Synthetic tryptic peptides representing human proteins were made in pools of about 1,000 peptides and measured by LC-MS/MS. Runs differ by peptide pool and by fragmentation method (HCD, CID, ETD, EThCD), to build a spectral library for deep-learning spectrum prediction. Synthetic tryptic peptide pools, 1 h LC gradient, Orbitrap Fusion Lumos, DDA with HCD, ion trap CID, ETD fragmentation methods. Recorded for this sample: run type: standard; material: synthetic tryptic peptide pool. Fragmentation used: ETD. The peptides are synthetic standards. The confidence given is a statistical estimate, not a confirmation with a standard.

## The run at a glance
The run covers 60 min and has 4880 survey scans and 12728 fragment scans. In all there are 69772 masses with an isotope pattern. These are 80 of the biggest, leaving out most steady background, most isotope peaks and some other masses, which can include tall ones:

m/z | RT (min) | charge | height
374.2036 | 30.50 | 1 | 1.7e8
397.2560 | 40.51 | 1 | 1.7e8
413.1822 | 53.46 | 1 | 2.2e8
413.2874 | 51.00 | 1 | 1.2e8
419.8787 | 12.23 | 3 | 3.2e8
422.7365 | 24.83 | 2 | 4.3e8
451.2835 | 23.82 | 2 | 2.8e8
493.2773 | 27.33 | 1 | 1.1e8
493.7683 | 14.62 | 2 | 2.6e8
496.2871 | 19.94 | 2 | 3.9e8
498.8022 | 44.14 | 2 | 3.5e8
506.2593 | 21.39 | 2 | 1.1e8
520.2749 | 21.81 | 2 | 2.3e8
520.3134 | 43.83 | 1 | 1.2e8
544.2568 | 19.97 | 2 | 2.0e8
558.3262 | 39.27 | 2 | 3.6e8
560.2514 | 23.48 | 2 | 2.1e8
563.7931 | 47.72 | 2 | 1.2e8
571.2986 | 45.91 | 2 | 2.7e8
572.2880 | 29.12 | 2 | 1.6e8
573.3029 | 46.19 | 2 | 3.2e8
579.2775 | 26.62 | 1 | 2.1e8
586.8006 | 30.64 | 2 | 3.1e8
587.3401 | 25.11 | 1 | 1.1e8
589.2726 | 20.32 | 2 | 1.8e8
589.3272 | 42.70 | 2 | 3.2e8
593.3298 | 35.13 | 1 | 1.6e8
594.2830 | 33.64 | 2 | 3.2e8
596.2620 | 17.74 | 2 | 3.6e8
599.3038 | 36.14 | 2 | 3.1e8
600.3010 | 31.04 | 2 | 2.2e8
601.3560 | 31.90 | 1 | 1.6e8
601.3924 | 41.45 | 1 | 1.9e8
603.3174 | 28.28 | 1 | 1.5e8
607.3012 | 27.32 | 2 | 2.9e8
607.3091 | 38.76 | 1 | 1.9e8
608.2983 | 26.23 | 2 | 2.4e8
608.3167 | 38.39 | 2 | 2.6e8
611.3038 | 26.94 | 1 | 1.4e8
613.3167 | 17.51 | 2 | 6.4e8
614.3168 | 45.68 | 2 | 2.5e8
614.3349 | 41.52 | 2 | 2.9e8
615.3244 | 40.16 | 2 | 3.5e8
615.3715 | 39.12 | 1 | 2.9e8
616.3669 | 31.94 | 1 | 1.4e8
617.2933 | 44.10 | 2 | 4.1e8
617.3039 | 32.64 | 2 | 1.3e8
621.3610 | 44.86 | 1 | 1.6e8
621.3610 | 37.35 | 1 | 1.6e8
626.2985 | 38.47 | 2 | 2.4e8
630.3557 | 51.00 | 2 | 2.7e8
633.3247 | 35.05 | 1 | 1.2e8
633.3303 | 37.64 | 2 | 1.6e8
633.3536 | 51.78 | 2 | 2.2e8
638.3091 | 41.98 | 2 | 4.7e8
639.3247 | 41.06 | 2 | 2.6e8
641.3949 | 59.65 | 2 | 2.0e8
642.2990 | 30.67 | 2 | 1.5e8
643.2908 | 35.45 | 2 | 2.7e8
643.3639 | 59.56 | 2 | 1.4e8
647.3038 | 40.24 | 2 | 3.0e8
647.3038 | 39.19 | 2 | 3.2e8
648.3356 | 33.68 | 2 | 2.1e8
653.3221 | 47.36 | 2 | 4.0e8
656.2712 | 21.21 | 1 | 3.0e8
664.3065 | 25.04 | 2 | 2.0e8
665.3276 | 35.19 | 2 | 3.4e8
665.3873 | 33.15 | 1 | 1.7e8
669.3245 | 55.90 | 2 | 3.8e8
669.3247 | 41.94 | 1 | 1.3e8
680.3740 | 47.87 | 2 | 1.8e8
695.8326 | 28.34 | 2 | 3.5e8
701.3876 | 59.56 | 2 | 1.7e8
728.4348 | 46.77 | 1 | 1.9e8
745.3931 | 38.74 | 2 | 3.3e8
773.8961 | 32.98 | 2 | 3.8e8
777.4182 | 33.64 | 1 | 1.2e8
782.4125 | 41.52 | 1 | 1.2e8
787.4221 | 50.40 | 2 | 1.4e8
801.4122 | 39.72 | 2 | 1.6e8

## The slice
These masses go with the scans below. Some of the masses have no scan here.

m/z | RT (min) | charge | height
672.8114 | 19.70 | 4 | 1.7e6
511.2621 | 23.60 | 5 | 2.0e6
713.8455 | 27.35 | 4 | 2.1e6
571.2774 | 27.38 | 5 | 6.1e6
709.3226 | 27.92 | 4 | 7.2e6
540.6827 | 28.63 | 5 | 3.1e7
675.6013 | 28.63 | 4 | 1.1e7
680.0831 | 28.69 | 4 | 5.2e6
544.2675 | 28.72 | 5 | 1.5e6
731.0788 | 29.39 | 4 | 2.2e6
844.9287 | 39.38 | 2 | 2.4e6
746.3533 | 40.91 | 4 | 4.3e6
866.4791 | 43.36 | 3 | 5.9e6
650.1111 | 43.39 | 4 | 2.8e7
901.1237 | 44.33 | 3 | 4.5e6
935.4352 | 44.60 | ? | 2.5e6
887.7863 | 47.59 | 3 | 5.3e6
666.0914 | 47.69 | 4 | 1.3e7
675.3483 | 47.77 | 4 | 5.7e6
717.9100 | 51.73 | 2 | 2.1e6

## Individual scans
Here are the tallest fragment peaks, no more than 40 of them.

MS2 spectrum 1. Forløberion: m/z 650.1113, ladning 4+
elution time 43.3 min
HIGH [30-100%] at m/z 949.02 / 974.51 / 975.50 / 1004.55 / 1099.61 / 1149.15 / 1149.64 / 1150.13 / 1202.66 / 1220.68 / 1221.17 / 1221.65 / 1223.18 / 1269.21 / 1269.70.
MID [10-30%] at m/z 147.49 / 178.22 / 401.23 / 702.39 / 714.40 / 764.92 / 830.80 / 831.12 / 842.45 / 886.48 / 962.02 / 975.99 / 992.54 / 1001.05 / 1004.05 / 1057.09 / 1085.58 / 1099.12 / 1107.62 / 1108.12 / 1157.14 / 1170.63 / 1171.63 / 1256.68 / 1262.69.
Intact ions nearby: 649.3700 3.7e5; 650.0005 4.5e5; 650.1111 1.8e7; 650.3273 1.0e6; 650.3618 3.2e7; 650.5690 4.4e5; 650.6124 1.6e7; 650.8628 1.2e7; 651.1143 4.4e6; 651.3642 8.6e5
Candidate peptides:
1) HFVTISSPLATQIPQAVGAAYAAKR [90%]
Fragment matches: c24 2+ isotope 1221.17; z22 2+ 1099.61; c24 2+ 1220.68; c20 2+ isotope 1004.55; y12 1202.66; z23 2+ 1149.15; z19 2+ 949.02; c11 1171.63; c21 2+ 1085.58; c20 2+ 1004.05; c3 401.23; z20 2+ 992.54; c6 702.39; c8 886.48; z15 2+ 764.92; z14 2+ 714.40

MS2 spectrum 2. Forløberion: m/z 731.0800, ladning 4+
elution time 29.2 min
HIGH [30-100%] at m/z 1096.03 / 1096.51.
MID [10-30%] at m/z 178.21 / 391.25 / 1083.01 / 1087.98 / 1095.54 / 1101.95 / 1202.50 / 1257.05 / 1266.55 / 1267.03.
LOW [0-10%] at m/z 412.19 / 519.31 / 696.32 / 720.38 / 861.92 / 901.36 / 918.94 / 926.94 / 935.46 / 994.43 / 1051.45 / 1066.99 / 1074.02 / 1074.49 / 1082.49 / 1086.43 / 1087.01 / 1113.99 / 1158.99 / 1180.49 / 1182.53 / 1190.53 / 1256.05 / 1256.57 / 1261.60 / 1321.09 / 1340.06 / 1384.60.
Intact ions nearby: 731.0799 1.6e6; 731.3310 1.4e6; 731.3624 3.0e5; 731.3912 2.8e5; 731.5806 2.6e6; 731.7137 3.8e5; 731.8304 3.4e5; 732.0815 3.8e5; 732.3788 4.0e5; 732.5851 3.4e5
Candidate peptides:
1) HEQFHNEM[Oxidation]NFPEGGNSVNTNSQFIK [99%]
Fragment matches: z3 391.25; c22 2+ 1266.55; c21 2+ 1202.50; c19 2+ 1101.95; c20 2+ 1158.99; z22 2+ 1256.05; c17 2+ 994.43; c18 2+ 1051.45; z20 2+ 1113.99; z6 720.38; c3 412.19; c23 2+ 1340.06; z21 2+ 1182.53; c8 1086.43; z24 2+ 1384.60; c15 2+ 901.36; z4 519.31; c5 696.32; z17 2+ 918.94; z8 935.46; z16 2+ 861.92

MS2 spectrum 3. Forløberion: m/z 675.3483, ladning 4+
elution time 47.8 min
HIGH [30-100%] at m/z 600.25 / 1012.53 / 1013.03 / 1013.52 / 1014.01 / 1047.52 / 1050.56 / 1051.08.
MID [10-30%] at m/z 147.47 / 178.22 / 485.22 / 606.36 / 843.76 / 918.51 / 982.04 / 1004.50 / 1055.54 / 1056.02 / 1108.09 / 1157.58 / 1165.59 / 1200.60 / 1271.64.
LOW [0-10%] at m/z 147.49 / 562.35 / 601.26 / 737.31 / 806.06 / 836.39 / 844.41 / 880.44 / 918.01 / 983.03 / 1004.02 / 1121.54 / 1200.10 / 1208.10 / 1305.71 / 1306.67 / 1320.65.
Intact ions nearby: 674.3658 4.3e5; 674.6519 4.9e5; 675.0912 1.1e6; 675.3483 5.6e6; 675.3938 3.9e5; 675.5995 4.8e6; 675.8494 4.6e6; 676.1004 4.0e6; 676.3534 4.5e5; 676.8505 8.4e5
Candidate peptides:
1) GLISAFTIAHELGHTLGVQHDDNPR [90%]
Fragment matches: z19 2+ 1047.52; c20 2+ 1050.56; z5 600.25; c21 2+ 1108.09; c19 2+ 982.04; z4 485.22; z22 2+ isotope 1200.60; c22 2+ 1165.59; c6 606.36; z22 2+ 1200.10; c18 2+ 918.01; z6 737.31; z15 2+ 836.39

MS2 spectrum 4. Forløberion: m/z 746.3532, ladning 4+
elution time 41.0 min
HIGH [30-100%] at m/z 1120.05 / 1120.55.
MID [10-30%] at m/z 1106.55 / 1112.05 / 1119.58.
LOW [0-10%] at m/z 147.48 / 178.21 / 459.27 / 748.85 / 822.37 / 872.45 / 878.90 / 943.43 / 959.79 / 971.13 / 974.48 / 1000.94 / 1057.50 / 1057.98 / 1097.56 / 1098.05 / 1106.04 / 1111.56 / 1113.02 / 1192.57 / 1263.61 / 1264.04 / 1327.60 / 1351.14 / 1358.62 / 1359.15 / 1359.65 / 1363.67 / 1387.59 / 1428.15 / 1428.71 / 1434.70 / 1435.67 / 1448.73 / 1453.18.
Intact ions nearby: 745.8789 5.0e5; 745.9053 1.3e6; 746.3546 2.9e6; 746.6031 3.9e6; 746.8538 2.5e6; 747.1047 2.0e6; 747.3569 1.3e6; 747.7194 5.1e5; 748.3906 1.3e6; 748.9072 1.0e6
Candidate peptides:
1) HEM[Oxidation]VANPSVLC[Carbamidomethyl]SHFNQDLWPEQSIK [60%]
2) another sequence or form [40%]
Fragment matches: c10 1111.56; z7+H 872.45; c12 1358.62; z4 459.27; c15 2+ 878.90

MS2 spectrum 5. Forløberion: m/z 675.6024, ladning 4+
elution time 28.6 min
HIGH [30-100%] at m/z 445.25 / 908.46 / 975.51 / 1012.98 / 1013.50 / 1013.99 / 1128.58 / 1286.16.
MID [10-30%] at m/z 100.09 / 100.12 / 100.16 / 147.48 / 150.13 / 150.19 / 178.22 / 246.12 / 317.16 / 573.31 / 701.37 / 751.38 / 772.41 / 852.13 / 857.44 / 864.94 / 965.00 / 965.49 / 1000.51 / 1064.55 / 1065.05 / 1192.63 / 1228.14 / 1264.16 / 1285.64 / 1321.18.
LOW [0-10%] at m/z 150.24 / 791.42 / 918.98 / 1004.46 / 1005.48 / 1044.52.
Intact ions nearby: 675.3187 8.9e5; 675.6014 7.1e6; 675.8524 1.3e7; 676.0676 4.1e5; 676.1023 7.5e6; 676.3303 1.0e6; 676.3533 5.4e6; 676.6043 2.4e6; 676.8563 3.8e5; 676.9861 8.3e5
Candidate peptides:
1) ETPPTAHLILPEQHM[Oxidation]SLAQQKADK [99%]
Fragment matches: c16 2+ 908.46; c20 2+ 1128.58; z4 445.25; z17 2+ 975.51; c19 2+ isotope 1065.05; c7 751.38; c18 2+ 1000.51; z3 317.16; c21 2+ 1192.63; c23 3+ 857.44; z5 573.31; z6 701.37; c22 2+ 1228.14; c23 2+ 1285.64; c19 2+ 1064.55; c17 2+ 965.00; z7 772.41; c15 2+ 864.94; z23 3+ 852.13; z2 246.12; c14 2+ 791.42; z16 2+ 918.98

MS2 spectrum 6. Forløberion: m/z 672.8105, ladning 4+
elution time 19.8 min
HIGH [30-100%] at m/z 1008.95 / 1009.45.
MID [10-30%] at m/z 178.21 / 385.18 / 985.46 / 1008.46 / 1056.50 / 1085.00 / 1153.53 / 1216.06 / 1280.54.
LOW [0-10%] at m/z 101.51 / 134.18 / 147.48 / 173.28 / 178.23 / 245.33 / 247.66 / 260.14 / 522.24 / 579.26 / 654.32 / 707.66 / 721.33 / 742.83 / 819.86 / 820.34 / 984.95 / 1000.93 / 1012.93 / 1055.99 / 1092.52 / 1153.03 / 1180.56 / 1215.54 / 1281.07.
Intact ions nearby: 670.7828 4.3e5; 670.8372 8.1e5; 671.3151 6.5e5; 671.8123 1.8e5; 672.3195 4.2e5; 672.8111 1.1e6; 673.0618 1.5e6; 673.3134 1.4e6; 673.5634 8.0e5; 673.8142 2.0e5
Candidate peptides:
1) HTEHGAAFPPGSSC[Carbamidomethyl]GQQQEVHVAEK [90%]
Fragment matches: z22 2+ isotope 1153.53; c3 385.18; c23 2+ 1215.54; z22 2+ 1153.03; z18 2+ 984.95; c5 579.26; z20 2+ 1055.99; c4 522.24; c16 2+ 819.86; z2 260.14; c7 721.33

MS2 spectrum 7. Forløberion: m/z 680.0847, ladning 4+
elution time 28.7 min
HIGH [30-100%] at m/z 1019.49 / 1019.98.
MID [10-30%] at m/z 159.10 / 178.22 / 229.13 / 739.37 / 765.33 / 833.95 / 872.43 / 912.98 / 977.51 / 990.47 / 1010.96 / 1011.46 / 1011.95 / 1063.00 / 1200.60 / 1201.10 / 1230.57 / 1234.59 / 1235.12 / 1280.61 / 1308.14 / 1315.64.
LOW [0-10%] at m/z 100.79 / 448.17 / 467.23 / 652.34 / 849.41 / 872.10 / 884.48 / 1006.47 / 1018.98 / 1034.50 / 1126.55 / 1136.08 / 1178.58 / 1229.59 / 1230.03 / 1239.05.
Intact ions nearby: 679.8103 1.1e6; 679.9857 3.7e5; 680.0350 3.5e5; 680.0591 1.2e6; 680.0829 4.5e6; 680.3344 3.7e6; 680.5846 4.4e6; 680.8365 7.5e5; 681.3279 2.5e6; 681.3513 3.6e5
Candidate peptides:
1) SFSQKGSLISHQLVHTGEGPYEC[Carbamidomethyl]R [90%]
Fragment matches: c23 2+ 1280.61; z1 159.10; z17 2+ 990.47; c22 2+ isotope 1201.10; c7 739.37; c17 2+ 912.98; c18 2+ 977.51; c22 2+ 1200.60; z23 3+ isotope 872.43; c15 2+ 833.95; c4 467.23; z20 2+ 1126.55; c16 2+ 884.48; z3 448.17; z23 3+ 872.10; c21 2+ 1136.08; c6 652.34

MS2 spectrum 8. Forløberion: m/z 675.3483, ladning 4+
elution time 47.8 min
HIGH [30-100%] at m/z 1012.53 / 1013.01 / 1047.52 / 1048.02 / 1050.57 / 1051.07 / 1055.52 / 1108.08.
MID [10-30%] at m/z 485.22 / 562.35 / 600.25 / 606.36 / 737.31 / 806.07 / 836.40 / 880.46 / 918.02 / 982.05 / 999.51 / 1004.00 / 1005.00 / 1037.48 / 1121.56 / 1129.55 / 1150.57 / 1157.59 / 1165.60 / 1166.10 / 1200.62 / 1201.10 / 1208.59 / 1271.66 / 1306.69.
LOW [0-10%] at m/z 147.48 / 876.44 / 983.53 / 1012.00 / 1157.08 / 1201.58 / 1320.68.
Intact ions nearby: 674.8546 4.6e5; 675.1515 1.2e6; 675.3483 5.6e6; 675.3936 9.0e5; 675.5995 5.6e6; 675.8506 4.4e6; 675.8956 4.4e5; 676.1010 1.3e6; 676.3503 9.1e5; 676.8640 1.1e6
Same precursor as scan 3 and at about the same time. The peaks in common include that scan's c20 2+, c21 2+, c22 2+, z4, z5, z6, z15 2+ and z19 2+.
Candidate peptides:
1) GLISAFTIAHELGHTLGVQHDDNPR [90%]
Fragment matches: z19 2+ isotope 1048.02; z19 2+ 1047.52; c20 2+ isotope 1051.07; c21 2+ 1108.08; c20 2+ 1050.57; z5 600.25; c19 2+ 982.05; c22 2+ isotope 1166.10; z4 485.22; c22 2+ 1165.60; z15 2+ 836.40; c18 2+ 918.02; c6 606.36; y9 1037.48; z6 737.31; y10 1150.57

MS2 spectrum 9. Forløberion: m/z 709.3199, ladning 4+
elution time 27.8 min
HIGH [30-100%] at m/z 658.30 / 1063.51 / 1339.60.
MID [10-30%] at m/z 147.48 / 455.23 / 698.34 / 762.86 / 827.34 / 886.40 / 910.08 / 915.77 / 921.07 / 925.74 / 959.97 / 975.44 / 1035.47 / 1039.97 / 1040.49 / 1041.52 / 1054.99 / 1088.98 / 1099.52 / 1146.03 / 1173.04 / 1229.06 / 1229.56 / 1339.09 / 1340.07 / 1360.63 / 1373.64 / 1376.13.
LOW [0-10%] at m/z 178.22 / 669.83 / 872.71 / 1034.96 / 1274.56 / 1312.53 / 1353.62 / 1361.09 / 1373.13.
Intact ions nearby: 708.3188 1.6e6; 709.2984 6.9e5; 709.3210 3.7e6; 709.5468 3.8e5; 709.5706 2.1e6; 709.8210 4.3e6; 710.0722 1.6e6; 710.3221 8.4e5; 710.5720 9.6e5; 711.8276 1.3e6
Candidate peptides:
1) NSC[Carbamidomethyl]LAWHRGAPAGETPPVC[Carbamidomethyl]DPC[Carbamidomethyl]PER [90%]
Fragment matches: y5 658.30; c24 2+ isotope 1339.60; z18 2+ 975.44; c13 2+ 698.34; c18 2+ 959.97; z22 2+ isotope 1229.56; c7 886.40; c21 2+ 1146.03; c24 2+ 1339.09; c19 2+ 1039.97; c9 1099.52; c14 2+ 762.86; z22 2+ 1229.06; c23 2+ 1274.56; c12 2+ 669.83

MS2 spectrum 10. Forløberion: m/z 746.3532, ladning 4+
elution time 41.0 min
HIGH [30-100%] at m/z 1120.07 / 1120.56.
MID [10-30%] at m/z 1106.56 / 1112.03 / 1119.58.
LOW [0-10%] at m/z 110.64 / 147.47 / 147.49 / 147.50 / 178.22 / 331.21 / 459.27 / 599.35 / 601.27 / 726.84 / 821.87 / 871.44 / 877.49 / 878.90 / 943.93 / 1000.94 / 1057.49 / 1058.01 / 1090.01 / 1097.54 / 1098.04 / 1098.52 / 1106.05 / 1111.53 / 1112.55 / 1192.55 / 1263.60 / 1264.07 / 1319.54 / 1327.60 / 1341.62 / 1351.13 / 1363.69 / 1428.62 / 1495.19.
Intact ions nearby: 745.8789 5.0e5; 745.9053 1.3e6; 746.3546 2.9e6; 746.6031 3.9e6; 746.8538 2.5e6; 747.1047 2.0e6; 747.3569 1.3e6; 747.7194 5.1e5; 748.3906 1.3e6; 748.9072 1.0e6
Candidate peptides:
1) HEM[Oxidation]VANPSVLC[Carbamidomethyl]SHFNQDLWPEQSIK [90%]
Fragment matches: z3 331.21; z7 871.44; z4 459.27; c14 2+ 821.87; c15 2+ 878.90; c5 601.27

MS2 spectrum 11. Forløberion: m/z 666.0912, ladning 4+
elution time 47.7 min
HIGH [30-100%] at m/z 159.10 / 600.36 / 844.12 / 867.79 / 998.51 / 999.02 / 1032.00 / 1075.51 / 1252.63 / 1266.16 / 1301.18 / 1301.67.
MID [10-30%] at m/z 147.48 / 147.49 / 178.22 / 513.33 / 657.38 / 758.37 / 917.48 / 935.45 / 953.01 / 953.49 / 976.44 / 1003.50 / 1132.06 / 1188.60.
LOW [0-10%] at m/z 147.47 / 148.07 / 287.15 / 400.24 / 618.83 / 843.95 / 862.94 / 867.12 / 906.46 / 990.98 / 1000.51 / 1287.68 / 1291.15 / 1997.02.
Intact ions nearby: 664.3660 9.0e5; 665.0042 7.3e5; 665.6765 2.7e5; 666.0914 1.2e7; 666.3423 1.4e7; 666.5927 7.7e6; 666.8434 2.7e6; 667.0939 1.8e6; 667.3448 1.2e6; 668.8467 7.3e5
Candidate peptides:
1) DETQGPLAM[Oxidation]TVHLLANSGHGSLLQR [99%]
Fragment matches: c24 2+ 1252.63; c20 2+ 1032.00; z24 3+ 844.12; z5 600.36; c21 2+ 1075.51; z1 159.10; z4 513.33; z6 657.38; z17 2+ 917.48; c19 2+ 1003.50; c23 2+ 1188.60; z18 2+ 953.01; c22 2+ 1132.06; c9 976.44; c7 758.37; z3 400.24; z12 2+ 618.83; c17 2+ 906.46; z16 2+ 843.95; z2 287.15; c16 2+ 862.94

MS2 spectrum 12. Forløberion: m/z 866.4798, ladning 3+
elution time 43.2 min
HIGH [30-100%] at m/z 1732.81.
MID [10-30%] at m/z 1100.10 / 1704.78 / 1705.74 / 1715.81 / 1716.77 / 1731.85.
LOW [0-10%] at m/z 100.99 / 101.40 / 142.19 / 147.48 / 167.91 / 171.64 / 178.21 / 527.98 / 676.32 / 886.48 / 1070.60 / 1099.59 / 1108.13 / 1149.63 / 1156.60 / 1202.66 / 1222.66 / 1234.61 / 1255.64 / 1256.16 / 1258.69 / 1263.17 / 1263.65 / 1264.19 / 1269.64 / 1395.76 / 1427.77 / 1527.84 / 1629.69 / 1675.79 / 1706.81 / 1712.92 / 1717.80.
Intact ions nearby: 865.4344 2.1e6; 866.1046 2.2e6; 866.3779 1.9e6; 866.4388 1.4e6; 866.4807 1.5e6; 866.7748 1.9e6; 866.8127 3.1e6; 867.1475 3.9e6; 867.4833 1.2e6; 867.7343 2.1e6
Candidate peptides:
1) HFVTISSPLATQIPQAVGAAYAAKR [60%]
2) another sequence or form [40%]
Fragment matches: z17 1712.92; c10 1070.60; c8 886.48; z22 2+ 1099.59; z14 1427.77; z24 2+ 1222.66; c23 2+ 1156.60

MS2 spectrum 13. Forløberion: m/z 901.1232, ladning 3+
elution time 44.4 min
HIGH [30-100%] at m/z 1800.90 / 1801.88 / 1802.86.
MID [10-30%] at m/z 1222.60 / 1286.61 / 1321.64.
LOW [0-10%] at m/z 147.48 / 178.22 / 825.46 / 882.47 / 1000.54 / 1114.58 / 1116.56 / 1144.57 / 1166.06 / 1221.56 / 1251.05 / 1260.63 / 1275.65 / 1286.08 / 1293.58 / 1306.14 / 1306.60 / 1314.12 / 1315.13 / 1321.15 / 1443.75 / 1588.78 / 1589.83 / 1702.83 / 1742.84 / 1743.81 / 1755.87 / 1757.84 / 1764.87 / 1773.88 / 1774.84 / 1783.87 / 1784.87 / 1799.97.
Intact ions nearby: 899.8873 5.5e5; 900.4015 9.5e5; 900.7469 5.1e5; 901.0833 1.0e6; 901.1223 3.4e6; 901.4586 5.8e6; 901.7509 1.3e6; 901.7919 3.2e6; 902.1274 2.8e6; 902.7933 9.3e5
Candidate peptides:
1) LQLDGNQITNLTDSSFGGTNLHSLR [90%]
Fragment matches: z24 2+ 1286.61; z23 2+ 1222.60; z22 2+ 1166.06; y12 1275.65; c9 1000.54; c10 1114.58; z12+H 1260.63; c13 1443.75; c16 1764.87; z16 1702.83; z15 1588.78

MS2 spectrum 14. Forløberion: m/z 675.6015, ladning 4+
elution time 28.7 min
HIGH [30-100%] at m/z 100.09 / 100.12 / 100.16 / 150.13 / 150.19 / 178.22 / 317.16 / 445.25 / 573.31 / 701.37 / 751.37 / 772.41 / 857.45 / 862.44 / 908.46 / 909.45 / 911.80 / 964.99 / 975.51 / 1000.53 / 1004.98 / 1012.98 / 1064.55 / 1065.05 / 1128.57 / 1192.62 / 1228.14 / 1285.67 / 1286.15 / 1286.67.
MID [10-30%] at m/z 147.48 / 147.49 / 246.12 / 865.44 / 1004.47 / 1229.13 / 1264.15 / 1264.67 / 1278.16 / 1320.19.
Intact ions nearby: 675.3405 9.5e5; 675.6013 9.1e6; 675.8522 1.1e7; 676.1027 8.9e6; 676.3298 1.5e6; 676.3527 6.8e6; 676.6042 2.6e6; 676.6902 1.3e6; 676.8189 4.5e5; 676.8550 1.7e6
Same precursor as scan 5 and at about the same time. Recurring here: scan 5's c23 3+, z2, z3, z4, z5, z6, z7 and z17 2+.
Candidate peptides:
1) ETPPTAHLILPEQHM[Oxidation]SLAQQKADK [90%]
Fragment matches: c16 2+ 908.46; c20 2+ 1128.57; z17 2+ 975.51; z4 445.25; c19 2+ isotope 1065.05; c17 2+ 964.99; c18 2+ 1000.53; c21 2+ 1192.62; c7 751.37; c22 2+ 1228.14; c23 2+ 1285.67; z3 317.16; z5 573.31; z6 701.37; z7 772.41; c23 3+ 857.45; c19 2+ 1064.55; z15 2+ 862.44; z2 246.12

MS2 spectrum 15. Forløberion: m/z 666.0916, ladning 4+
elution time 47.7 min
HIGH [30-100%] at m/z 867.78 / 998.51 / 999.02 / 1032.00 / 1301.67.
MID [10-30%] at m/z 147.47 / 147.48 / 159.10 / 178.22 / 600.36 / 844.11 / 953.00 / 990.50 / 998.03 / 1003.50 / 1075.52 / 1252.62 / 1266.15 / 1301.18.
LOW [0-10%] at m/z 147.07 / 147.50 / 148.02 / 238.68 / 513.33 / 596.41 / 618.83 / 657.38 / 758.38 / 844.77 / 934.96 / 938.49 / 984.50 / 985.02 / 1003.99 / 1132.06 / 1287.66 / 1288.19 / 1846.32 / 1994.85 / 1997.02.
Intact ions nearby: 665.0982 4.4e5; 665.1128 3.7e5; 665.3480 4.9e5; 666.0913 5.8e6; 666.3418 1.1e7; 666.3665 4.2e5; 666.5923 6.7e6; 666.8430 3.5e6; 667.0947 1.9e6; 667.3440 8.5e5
The same precursor as scan 11 and at about the same time. Recurring here: scan 11's c24 2+, z1, z4, z5, z6, z12 2+, z18 2+ and z24 3+.
Candidate peptides:
1) DETQGPLAM[Oxidation]TVHLLANSGHGSLLQR [90%]
Fragment matches: c20 2+ 1032.00; z24 3+ 844.11; c21 2+ 1075.52; c24 2+ 1252.62; z1 159.10; c19 2+ 1003.50; z5 600.36; z18 2+ 953.00; z4 513.33; z6 657.38; c22 2+ 1132.06; c18 2+ 934.96; c7 758.38; z12 2+ 618.83; z9 938.49

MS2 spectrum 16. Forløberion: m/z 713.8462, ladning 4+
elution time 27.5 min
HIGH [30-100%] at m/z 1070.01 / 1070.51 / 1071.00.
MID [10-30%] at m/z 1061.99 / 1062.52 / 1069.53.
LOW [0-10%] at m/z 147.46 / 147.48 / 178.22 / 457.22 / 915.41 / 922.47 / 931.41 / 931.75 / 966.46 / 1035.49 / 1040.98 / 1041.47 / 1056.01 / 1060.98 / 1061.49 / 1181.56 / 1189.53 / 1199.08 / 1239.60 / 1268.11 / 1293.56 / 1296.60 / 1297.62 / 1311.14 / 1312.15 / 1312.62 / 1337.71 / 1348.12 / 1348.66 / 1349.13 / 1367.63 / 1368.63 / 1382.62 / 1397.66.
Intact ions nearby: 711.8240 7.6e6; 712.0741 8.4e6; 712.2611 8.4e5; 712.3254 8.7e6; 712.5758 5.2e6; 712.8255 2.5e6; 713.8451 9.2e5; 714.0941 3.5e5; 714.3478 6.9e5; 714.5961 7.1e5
Candidate peptides:
1) QSSHLSKHLLTHSSEPAFLC[Carbamidomethyl]AEC[Carbamidomethyl]GR [90%]
Fragment matches: c8 922.47; c24 2+ 1348.12; z17 2+ 966.46; c22 2+ 1239.60; z21 2+ 1199.08; z23 2+ 1311.14; z11 1293.56; c4 457.22

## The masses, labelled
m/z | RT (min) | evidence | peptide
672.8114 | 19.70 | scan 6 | HTEHGAAFPPGSSC[Carbamidomethyl]GQQQEVHVAEK
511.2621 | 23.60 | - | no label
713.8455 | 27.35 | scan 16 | QSSHLSKHLLTHSSEPAFLC[Carbamidomethyl]AEC[Carbamidomethyl]GR
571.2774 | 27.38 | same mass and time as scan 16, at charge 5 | QSSHLSKHLLTHSSEPAFLC[Carbamidomethyl]AEC[Carbamidomethyl]GR
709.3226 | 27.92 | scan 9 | NSC[Carbamidomethyl]LAWHRGAPAGETPPVC[Carbamidomethyl]DPC[Carbamidomethyl]PER
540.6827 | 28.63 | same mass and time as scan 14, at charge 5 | ETPPTAHLILPEQHM[Oxidation]SLAQQKADK
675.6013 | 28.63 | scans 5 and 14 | ETPPTAHLILPEQHM[Oxidation]SLAQQKADK
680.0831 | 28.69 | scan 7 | SFSQKGSLISHQLVHTGEGPYEC[Carbamidomethyl]R
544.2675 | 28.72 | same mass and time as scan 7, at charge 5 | SFSQKGSLISHQLVHTGEGPYEC[Carbamidomethyl]R
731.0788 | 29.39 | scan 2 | HEQFHNEM[Oxidation]NFPEGGNSVNTNSQFIK
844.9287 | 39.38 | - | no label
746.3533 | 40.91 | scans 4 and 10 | HEM[Oxidation]VANPSVLC[Carbamidomethyl]SHFNQDLWPEQSIK
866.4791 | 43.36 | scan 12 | HFVTISSPLATQIPQAVGAAYAAKR (uncertain)
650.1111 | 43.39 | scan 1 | HFVTISSPLATQIPQAVGAAYAAKR
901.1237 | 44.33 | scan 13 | LQLDGNQITNLTDSSFGGTNLHSLR
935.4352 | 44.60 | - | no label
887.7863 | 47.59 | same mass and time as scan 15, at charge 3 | DETQGPLAM[Oxidation]TVHLLANSGHGSLLQR
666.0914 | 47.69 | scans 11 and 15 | DETQGPLAM[Oxidation]TVHLLANSGHGSLLQR
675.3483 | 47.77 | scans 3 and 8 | GLISAFTIAHELGHTLGVQHDDNPR
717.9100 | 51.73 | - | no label